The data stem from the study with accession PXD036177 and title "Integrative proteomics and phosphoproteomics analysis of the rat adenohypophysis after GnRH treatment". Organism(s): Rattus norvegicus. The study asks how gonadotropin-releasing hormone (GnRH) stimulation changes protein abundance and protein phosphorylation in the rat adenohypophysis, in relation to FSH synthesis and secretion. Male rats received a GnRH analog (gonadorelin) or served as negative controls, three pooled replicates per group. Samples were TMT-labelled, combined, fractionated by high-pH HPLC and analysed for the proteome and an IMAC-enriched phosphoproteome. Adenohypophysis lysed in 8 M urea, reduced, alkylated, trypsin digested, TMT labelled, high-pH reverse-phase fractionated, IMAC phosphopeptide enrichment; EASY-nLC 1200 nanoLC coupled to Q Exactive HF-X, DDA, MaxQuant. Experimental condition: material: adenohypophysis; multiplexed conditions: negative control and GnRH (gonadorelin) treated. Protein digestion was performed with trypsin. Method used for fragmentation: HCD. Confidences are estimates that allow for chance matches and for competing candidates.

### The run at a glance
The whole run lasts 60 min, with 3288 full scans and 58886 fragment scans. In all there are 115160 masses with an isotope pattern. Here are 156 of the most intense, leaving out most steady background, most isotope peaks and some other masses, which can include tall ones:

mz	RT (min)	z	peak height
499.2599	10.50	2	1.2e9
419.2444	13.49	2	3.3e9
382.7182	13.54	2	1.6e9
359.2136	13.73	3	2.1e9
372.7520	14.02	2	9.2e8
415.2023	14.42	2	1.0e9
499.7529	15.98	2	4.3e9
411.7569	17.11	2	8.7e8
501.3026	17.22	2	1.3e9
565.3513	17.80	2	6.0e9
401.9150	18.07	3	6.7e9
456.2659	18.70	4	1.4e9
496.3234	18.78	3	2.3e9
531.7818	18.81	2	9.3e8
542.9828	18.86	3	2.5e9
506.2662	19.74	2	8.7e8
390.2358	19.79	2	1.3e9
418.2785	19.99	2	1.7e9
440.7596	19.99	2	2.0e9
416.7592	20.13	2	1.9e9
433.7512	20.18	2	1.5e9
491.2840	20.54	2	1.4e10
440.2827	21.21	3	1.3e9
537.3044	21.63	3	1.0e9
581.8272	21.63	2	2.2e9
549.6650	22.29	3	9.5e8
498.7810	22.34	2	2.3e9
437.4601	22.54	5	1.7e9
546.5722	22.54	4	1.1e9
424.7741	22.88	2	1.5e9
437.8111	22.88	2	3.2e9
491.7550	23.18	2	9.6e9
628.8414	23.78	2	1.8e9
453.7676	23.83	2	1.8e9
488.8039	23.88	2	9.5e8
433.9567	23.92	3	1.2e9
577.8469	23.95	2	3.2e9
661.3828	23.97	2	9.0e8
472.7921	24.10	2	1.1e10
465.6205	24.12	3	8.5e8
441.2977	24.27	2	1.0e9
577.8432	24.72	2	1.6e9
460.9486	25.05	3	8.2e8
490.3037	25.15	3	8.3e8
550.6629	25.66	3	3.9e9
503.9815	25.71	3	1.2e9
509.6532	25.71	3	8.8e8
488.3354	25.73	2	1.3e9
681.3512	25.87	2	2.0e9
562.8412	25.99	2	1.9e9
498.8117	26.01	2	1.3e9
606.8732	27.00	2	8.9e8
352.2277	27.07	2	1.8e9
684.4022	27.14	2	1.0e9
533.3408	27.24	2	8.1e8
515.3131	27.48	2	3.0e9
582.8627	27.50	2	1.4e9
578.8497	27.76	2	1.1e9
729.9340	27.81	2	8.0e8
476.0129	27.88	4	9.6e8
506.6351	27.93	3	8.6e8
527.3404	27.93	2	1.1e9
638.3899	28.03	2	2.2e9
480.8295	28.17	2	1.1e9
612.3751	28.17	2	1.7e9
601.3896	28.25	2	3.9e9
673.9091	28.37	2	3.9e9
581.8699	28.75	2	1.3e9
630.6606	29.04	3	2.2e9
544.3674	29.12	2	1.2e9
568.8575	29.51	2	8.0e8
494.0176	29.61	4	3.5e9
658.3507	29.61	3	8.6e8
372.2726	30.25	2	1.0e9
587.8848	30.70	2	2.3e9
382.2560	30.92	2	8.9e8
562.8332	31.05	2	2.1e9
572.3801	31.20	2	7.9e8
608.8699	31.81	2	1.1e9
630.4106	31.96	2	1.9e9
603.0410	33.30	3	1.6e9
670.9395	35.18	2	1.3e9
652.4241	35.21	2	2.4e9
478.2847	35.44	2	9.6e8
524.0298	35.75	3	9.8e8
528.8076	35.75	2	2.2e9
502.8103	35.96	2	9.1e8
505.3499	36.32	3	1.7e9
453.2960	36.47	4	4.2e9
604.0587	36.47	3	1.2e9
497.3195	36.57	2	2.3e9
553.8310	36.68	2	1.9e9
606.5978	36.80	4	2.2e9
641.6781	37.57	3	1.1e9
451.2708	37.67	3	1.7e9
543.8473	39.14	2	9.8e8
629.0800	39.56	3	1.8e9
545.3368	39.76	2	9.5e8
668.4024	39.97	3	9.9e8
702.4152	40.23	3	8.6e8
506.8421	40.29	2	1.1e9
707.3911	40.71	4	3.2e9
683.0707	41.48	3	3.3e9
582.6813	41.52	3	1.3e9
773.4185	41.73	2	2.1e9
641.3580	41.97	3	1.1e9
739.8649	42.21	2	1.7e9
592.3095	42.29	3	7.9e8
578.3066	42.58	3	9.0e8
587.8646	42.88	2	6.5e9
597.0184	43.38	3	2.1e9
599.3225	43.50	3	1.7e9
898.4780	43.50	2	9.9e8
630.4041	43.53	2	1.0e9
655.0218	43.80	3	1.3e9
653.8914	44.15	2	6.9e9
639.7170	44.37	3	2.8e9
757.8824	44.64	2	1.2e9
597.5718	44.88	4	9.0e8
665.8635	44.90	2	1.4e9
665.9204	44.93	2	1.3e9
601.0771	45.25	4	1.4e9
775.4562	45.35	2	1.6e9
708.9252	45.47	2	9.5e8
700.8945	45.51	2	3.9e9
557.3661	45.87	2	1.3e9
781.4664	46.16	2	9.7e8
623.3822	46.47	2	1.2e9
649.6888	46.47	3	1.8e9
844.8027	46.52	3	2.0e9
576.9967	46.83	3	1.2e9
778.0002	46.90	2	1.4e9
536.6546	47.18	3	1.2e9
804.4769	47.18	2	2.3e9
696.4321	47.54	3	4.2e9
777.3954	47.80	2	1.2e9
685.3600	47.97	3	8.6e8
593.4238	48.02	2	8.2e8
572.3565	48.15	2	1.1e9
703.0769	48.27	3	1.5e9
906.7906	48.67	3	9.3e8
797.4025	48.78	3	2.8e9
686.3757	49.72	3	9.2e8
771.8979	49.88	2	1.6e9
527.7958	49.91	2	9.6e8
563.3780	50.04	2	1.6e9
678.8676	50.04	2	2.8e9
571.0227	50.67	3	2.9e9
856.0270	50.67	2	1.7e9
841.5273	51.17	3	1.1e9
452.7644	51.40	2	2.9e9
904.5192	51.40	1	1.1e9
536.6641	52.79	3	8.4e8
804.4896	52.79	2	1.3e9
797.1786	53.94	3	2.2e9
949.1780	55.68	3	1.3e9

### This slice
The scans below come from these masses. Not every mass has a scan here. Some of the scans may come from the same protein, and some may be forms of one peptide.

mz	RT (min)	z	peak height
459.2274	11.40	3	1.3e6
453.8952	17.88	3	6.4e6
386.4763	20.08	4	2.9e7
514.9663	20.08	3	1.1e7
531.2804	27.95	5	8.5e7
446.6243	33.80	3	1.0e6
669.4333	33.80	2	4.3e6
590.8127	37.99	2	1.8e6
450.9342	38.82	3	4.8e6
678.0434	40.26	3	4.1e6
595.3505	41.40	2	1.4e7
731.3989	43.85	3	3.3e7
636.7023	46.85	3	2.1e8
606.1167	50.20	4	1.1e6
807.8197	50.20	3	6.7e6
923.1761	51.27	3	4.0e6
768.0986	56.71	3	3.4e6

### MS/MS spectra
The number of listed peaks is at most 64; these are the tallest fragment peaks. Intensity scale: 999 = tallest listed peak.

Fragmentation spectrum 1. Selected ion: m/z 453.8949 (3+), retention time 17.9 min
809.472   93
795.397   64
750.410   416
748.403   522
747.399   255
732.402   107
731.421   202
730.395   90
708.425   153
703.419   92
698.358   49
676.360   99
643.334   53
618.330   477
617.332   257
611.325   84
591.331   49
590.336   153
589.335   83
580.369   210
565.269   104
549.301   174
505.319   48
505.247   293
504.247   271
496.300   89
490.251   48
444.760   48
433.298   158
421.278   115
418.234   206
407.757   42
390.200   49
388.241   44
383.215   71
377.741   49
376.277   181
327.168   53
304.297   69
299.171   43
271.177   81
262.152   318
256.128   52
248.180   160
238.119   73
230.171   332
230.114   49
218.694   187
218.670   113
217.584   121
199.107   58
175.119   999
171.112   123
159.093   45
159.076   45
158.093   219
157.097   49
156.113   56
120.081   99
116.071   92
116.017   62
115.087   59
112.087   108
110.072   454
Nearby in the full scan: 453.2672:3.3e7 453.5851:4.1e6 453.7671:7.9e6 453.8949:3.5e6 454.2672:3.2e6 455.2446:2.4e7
Labelled peaks:
175.119: y1
110.072: imm(H)
230.171: tag ion
158.093: y1-NH3
418.234: b2
112.087: imm(R-NH3)
565.269: b3
496.300: y4
611.325: y5
383.215: y3
698.358: y6
Candidate: [TMT6plex]-MGM[Oxidation]PSDLAHR (good, 95%) or [TMT6plex]-M[Oxidation]GMPSDLAHR (speculative, 5%)
These differ only in where the modification sits.

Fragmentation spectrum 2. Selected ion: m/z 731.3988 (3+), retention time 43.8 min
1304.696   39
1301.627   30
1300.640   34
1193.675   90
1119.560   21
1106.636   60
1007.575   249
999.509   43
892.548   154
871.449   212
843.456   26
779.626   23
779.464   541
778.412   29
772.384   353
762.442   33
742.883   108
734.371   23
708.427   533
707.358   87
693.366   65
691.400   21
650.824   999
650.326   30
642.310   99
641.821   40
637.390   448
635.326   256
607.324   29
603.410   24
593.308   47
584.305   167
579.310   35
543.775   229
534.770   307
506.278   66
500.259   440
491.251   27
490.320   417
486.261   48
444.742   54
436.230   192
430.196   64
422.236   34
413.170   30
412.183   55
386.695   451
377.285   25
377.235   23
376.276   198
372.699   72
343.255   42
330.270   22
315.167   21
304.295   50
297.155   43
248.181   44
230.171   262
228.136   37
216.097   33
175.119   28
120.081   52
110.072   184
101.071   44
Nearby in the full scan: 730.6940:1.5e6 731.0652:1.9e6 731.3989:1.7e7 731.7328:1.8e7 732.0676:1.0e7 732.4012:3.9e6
Labelled peaks:
650.824: b9++
779.464: y5
708.427: y4
386.695: b4++
637.390: y3
500.259: b6++
490.320: y2
772.384: b4
534.770: b7-H2O++
230.171: tag ion
635.326: b3
1007.575: y7
543.775: b7++
871.449: b5
376.276: y1
436.230: b5++
110.072: imm(H)
584.305: b8-H2O++
892.548: y6
742.883: b11++
642.310: b9-NH3++
1193.675: y9
707.358: b10++
506.278: b2
430.196: QSVD internal
1106.636: y8
120.081: imm(F)
593.308: b8++
101.071: imm(Q)
999.509: b6
297.155: VQS-H2O internal
641.821: b9-H2O++
1304.696: y10-NH3
228.136: VQ internal
1300.640: b9
762.442: y5-NH3
216.097: QS internal
607.324: a3
491.251: b6-H2O++
843.456: a5
734.371: b11-NH3++
377.235: b1
315.167: VQS internal
691.400: y4-NH3
Candidate: [TMT6plex]-FEEHVQSVDIAAFNK[TMT6plex] (firm, 99%)

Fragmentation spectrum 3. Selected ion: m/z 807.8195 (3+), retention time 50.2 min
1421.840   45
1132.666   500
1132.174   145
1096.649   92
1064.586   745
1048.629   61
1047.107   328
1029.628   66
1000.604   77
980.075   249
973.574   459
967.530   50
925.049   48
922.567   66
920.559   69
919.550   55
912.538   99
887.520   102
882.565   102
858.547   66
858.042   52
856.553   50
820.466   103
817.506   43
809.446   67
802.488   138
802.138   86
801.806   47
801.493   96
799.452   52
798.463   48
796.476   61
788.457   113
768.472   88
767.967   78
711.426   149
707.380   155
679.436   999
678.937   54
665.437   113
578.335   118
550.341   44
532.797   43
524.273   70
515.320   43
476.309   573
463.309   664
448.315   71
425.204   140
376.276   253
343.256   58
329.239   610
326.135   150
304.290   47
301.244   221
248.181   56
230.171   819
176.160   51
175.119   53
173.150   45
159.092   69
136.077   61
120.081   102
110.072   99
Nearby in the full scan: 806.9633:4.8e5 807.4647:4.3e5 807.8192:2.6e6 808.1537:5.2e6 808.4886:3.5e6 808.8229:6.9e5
Labelled peaks:
679.436: b8++
230.171: tag ion
1064.586: y7
463.309: y2
329.239: b1
476.309: b2
973.574: y13++
1047.107: y14++
376.276: y1
980.075: b13++
301.244: a1
707.380: y4
711.426: y8++
578.335: y3
788.457: b5
820.466: y5
887.520: b6
120.081: imm(F)
882.565: PSQVLK[TMT6plex] internal
801.493: b10++
768.472: y9++ iso1
802.138: prec-NH3+++
767.967: y9++
1000.604: b7
448.315: a2
922.567: b12++
858.547: b11++ iso1
858.042: b11++
967.530: y6
925.049: y12++
1421.840: y8
817.506: y10++
532.797: y7++
Candidate: [TMT6plex]-VFPSQVLK[TMT6plex]PFLEDSK[TMT6plex] (firm, 99%)

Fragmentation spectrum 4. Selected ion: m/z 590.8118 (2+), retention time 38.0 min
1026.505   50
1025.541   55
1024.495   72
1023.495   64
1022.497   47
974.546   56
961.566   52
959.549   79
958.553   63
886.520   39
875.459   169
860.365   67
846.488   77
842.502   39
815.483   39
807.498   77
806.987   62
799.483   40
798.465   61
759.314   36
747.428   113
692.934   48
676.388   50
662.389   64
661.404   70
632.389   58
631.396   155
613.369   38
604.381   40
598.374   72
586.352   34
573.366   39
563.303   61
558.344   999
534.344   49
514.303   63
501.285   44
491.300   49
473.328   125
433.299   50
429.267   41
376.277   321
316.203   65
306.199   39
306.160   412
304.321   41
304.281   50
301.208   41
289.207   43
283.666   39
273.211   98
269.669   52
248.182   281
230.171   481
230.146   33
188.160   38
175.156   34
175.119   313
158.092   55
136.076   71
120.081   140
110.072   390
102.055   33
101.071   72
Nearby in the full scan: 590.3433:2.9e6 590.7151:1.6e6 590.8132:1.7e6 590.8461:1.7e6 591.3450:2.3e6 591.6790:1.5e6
Labelled peaks:
230.171: tag ion
306.160: y2
110.072: imm(H)
175.119: y1
875.459: b5
120.081: imm(F)
514.303: b2
158.092: y1-NH3
613.369: b3
Candidate: [TMT6plex]-FHVFDMR (fair, 80%)

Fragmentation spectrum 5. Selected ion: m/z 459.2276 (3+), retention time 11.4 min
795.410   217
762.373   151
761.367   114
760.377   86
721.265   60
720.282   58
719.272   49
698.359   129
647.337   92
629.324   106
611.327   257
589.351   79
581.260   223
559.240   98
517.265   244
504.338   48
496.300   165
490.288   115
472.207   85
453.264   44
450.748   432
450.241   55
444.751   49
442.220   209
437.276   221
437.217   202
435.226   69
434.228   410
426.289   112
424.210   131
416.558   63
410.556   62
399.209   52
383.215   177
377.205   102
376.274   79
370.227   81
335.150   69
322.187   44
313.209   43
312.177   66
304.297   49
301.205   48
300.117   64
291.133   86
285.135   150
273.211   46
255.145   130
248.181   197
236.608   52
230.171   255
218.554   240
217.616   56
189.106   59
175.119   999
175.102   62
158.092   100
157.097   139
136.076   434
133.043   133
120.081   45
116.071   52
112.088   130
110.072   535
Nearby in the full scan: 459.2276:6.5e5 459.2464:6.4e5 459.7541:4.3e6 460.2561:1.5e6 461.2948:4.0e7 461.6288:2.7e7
Relative to scan 1, the neutral mass is about 16.00 Da heavier. The peaks in common include that scan's y1, y3, y4, y5 and y6. Shifted by that mass: scan 1's b2 to 434.228, b3 to 581.260.
Labelled peaks:
175.119: y1
110.072: imm(H)
434.228: b2
611.327: y5
230.171: tag ion
517.265: b3-CH4SO
581.260: b3
795.410: y7
437.217: DLAH internal
383.215: y3
496.300: y4
112.088: imm(R-NH3)
698.359: y6
377.205: b1
158.092: y1-NH3
370.227: b2-CH4SO
312.177: y2
300.117: PSD internal
322.187: LAH internal
Candidate: [TMT6plex]-M[Oxidation]GM[Oxidation]PSDLAHR (firm, 99%)

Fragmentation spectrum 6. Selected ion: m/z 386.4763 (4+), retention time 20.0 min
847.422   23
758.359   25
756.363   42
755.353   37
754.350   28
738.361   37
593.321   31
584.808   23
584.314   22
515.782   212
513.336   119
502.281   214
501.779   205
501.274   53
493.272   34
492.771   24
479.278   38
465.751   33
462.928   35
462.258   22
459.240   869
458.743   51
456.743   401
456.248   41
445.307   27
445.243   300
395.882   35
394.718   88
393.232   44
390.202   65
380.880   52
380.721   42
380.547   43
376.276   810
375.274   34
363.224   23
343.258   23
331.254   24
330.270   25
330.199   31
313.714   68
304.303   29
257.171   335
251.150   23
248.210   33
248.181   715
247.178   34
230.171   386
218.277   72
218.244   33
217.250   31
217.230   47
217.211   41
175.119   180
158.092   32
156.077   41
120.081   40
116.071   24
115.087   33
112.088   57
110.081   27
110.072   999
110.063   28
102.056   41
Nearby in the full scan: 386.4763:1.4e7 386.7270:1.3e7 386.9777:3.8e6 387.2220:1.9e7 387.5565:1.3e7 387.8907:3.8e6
Labelled peaks:
110.072: imm(H)
459.240: b5++
376.276: y1
230.171: tag ion
257.171: y2++
515.782: b6++
513.336: y2
394.718: b4++
313.714: y3++
390.202: b1
112.088: imm(R-NH3)
102.056: imm(E)
330.199: b3++
251.150: IH internal
584.314: b7++
Candidate: [TMT6plex]-C[Carbamidomethyl]LREEIHK[TMT6plex] (firm, 98%)

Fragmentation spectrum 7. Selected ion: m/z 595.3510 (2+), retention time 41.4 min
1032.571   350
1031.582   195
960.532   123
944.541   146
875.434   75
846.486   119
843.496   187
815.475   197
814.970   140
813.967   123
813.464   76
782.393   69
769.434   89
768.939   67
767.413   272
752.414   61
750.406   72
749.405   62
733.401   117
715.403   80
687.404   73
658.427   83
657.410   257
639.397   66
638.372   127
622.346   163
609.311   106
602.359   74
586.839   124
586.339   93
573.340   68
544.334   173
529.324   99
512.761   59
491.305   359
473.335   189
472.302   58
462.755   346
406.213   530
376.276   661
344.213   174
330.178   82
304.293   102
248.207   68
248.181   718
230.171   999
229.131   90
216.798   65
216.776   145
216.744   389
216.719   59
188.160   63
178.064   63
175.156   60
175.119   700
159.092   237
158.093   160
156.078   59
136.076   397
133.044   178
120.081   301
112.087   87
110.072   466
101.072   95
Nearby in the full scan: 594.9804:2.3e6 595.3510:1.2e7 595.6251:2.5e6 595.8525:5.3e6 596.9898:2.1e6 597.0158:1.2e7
Labelled peaks:
230.171: tag ion
175.119: y1
657.410: b4
159.092: imm(W)
843.496: b5
344.213: b1
544.334: b3
158.093: y1-NH3
944.541: b6
586.839: prec-NH3++
846.486: y7
733.401: y6
586.339: prec-H2O++
229.131: y2-NH3
112.087: imm(R-NH3)
330.178: y3-NH3
Candidate: [TMT6plex]-NLSLWTAR (firm, 99%)
Probable second peptide in the scan: [TMT6plex]-LEGWC[Carbamidomethyl]C[Carbamidomethyl]QMDK[TMT6plex]/3 at m/z 595.63, with y1 376.276, y2 491.305, b3 529.324, y3 622.346, b4 715.403, y4 750.406, b5 875.434

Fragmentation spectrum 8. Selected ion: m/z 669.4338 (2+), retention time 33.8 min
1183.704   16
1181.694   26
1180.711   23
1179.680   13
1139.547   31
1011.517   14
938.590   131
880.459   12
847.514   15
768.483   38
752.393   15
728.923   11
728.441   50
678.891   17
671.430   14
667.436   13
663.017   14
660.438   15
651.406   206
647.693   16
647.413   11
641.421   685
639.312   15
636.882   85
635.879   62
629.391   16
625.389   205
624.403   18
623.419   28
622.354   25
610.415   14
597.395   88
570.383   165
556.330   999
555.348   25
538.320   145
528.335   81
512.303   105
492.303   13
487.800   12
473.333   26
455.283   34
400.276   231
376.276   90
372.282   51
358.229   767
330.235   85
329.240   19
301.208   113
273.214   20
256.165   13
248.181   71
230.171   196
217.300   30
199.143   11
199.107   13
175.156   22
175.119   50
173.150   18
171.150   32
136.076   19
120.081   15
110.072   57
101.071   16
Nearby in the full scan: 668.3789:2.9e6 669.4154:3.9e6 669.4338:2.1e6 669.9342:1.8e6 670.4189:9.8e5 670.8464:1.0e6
Labelled peaks:
400.276: b2
230.171: tag ion
570.383: y3
938.590: y7
301.208: b1
376.276: y1
372.282: a2
768.483: b6
473.333: y2
273.214: a1
610.415: b4
671.430: y4
667.436: b5
Candidate: [TMT6plex]-AVPIGTPPK[TMT6plex] (firm, 99%)

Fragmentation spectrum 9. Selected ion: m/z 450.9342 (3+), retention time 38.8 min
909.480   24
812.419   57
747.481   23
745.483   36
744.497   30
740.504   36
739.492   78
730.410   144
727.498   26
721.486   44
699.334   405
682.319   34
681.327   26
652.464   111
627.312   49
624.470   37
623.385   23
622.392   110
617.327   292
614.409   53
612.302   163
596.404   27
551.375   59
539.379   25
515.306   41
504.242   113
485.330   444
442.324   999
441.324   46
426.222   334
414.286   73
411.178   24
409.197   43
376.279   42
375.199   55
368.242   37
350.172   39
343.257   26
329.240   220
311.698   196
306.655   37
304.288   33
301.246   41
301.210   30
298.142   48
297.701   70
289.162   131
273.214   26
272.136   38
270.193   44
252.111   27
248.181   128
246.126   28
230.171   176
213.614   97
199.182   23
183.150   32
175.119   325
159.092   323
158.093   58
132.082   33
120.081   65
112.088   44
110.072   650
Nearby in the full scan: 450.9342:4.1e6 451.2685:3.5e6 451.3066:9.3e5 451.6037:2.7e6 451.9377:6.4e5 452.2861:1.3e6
Labelled peaks:
442.324: b2
110.072: imm(H)
699.334: y5
426.222: y3
175.119: y1
159.092: imm(W)
329.240: b1
230.171: tag ion
612.302: y4
289.162: y2
652.464: b4
213.614: y3++
739.492: b5
158.093: y1-NH3
812.419: y6
298.142: y4-NH3++
721.486: b5-H2O
112.088: imm(R-NH3)
409.197: y3-NH3
301.246: a1
350.172: y5++
272.136: y2-NH3
624.470: a4
306.655: y4++
252.111: HN internal
681.327: y5-H2O
539.379: b3
909.480: y7
411.178: SWH internal
Candidate: [TMT6plex]-VLPLSWHNR (firm, 99%)
Probable second peptide in the scan: [TMT6plex]-ALAHLLEAER/3 at m/z 451.27, with y3 375.199, b3 485.330, y4 504.242, y5 617.327, b4 622.392, y6 730.410

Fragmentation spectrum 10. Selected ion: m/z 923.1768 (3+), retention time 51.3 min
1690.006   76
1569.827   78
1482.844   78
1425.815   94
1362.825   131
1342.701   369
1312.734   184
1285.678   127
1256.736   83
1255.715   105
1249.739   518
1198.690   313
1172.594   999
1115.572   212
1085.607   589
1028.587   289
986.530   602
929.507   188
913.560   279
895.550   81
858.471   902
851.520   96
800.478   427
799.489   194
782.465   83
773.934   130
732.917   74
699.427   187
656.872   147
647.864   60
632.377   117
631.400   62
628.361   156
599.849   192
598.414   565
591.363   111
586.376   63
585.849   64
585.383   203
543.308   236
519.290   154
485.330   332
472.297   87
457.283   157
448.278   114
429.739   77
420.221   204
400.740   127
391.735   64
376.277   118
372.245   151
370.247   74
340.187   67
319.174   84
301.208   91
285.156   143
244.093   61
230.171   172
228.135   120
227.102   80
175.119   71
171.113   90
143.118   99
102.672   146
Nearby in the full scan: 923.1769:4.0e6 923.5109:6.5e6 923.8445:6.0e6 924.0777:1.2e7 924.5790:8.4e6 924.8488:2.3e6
Labelled peaks:
1172.594: y12
858.471: y8
986.530: y10
1085.607: b8
800.478: b5
1342.701: y14
1198.690: b9
1028.587: b7
913.560: b6
1115.572: y11
420.221: y4
585.383: b3
929.507: y9
699.427: b4
1312.734: b11
230.171: tag ion
519.290: y5
285.156: GIGG internal
1285.678: y13
228.135: IN internal
632.377: y6
1255.715: b10
143.118: GI-CO internal
1425.815: b12
171.113: GI internal
472.297: b2
319.174: y3
782.465: b5-H2O
895.550: b6-H2O
227.102: PE internal
1482.844: b13
1569.827: y17
429.739: y8++
175.119: y1
340.187: PEI internal
244.093: GEG internal
Candidate: [TMT6plex]-EIINTIDGIGGLGIGEGAPEIVTGSR (firm, 99%)
Probable second peptide in the scan: [TMT6plex]-AAILPTSIFLTNK[TMT6plex]/2 at m/z 924.08, with b2 372.245, y1 376.277, b3 485.330, b4 598.414, y5 851.520, y9 1249.739, y10 1362.825

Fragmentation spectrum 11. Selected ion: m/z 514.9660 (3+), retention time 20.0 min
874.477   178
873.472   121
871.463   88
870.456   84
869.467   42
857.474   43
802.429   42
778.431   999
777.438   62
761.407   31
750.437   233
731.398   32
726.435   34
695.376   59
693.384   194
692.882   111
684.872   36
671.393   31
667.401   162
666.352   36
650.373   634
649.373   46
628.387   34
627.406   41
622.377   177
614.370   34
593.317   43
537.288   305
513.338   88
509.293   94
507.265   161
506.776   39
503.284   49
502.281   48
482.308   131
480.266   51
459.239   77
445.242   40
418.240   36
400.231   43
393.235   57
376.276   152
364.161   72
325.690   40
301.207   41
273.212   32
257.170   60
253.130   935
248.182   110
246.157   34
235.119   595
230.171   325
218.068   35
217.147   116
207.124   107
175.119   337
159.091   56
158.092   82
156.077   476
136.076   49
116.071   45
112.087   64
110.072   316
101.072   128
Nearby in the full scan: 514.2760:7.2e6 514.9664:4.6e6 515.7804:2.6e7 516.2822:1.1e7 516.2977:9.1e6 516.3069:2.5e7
Same neutral mass as scan 6, in a different charge state and at about the same time. Recurring here: that scan's b5++, y1, y2 and y2++.
Labelled peaks:
230.171: tag ion
110.072: imm(H)
507.265: b6-NH3++
376.276: y1
509.293: prec-NH3+++
513.338: y2
459.239: b5++
112.087: imm(R-NH3)
257.170: y2++
503.284: b2
506.776: b6-H2O++
Candidate: [TMT6plex]-C[Carbamidomethyl]LREEIHK[TMT6plex] (good, 90%)

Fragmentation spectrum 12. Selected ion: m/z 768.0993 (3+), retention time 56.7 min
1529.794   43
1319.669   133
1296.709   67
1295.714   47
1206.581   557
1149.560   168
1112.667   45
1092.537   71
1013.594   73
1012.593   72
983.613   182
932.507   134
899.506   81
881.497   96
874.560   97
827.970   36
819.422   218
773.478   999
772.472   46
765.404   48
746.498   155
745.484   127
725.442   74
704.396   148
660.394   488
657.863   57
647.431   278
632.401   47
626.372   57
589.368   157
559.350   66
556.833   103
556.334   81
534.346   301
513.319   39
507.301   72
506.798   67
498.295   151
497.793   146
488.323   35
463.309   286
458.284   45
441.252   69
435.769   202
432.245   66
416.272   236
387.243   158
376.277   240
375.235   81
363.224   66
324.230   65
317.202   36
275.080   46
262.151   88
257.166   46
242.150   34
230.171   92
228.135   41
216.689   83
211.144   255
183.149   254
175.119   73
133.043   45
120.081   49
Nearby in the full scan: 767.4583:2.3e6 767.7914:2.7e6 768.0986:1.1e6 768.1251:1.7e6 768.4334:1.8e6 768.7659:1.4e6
Labelled peaks:
773.478: b5
1206.581: y11
660.394: b4
211.144: LP internal
183.149: LP-CO internal
416.272: b2
819.422: y7
983.613: b7
1149.560: y10
589.368: y5
704.396: y6
932.507: y8
1319.669: y12
745.484: a5
230.171: tag ion
262.151: y2
375.235: y3
175.119: y1
1092.537: y9
324.230: LPL internal
120.081: imm(F)
765.404: y14++
632.401: a4
275.080: GGC[Carbamidomethyl] internal
133.043: imm(C(cam))
1529.794: y14
228.135: LGG internal
317.202: b1
488.323: y4
Candidate: [TMT6plex]-SVPFLPLLGGC[Carbamidomethyl]IDDTILSR (firm, 99%)

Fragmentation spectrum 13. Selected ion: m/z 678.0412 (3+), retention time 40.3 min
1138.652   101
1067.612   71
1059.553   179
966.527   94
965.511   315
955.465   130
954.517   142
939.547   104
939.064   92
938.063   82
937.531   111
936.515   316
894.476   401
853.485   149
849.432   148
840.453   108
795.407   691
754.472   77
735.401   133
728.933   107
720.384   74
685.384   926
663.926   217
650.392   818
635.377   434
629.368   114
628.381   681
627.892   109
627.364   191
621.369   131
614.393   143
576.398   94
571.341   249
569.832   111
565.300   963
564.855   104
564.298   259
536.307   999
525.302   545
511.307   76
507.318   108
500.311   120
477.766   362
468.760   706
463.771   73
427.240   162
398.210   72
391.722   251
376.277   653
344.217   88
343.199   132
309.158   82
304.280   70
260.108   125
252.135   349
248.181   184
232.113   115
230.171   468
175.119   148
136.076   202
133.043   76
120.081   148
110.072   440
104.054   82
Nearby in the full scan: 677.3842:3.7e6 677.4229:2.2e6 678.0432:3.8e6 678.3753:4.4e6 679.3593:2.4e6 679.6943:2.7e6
Labelled peaks:
536.307: y2
685.384: b7
795.407: y4
376.277: y1
230.171: tag ion
635.377: y3
894.476: y5
936.515: b10-H2O
965.511: y6
571.341: b5
853.485: b9
954.517: b10
500.311: b4
1138.652: b12
133.043: imm(C(cam))
398.210: y4++
1067.612: b11
Candidate: [TMT6plex]-AGAAAGGPATLAVC[Carbamidomethyl]VC[Carbamidomethyl]K[TMT6plex] (firm, 99%)

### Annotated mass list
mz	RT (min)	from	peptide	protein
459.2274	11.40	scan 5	[TMT6plex]-M[Oxidation]GM[Oxidation]PSDLAHR	Pycr3
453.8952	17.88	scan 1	[TMT6plex]-MGM[Oxidation]PSDLAHR (site uncertain)	Pycr3
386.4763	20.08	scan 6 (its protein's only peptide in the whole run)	[TMT6plex]-C[Carbamidomethyl]LREEIHK[TMT6plex]	Tmed10 (rests on one peptide)
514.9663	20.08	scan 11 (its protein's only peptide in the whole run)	[TMT6plex]-C[Carbamidomethyl]LREEIHK[TMT6plex]	Tmed10 (rests on one peptide)
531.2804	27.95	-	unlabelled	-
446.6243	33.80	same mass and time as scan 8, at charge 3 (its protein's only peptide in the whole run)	[TMT6plex]-AVPIGTPPK[TMT6plex]	Patl1 (rests on one peptide)
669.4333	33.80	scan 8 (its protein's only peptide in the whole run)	[TMT6plex]-AVPIGTPPK[TMT6plex]	Patl1 (rests on one peptide)
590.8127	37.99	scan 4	[TMT6plex]-FHVFDMR (uncertain)	Dnaaf10, if the peptide is right
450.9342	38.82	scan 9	[TMT6plex]-VLPLSWHNR	Mfge8
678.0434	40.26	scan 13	[TMT6plex]-AGAAAGGPATLAVC[Carbamidomethyl]VC[Carbamidomethyl]K[TMT6plex]	Igfbp7
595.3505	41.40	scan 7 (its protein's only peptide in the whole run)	[TMT6plex]-NLSLWTAR	Fpgt (rests on one peptide)
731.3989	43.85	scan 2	[TMT6plex]-FEEHVQSVDIAAFNK[TMT6plex]	Pycr3
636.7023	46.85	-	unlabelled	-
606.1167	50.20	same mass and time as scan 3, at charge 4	[TMT6plex]-VFPSQVLK[TMT6plex]PFLEDSK[TMT6plex]	Mrpl10
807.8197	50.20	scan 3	[TMT6plex]-VFPSQVLK[TMT6plex]PFLEDSK[TMT6plex]	Mrpl10
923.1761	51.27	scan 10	[TMT6plex]-EIINTIDGIGGLGIGEGAPEIVTGSR	Dnaaf10
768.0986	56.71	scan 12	[TMT6plex]-SVPFLPLLGGC[Carbamidomethyl]IDDTILSR	Mrpl10

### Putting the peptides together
- Scans 1, 2 and 5: 2 peptides of Pyrroline-5-carboxylate reductase 3 (Pycr3, A0A8I5Y6S6). These scans cover residues 195-204 and 539-553 of its 554 residues.
- Scans 3 and 12: 2 peptides of Large ribosomal subunit protein uL10m (Mrpl10, P0C2C4). These scans cover residues 126-140 and 171-189 of its 263 residues.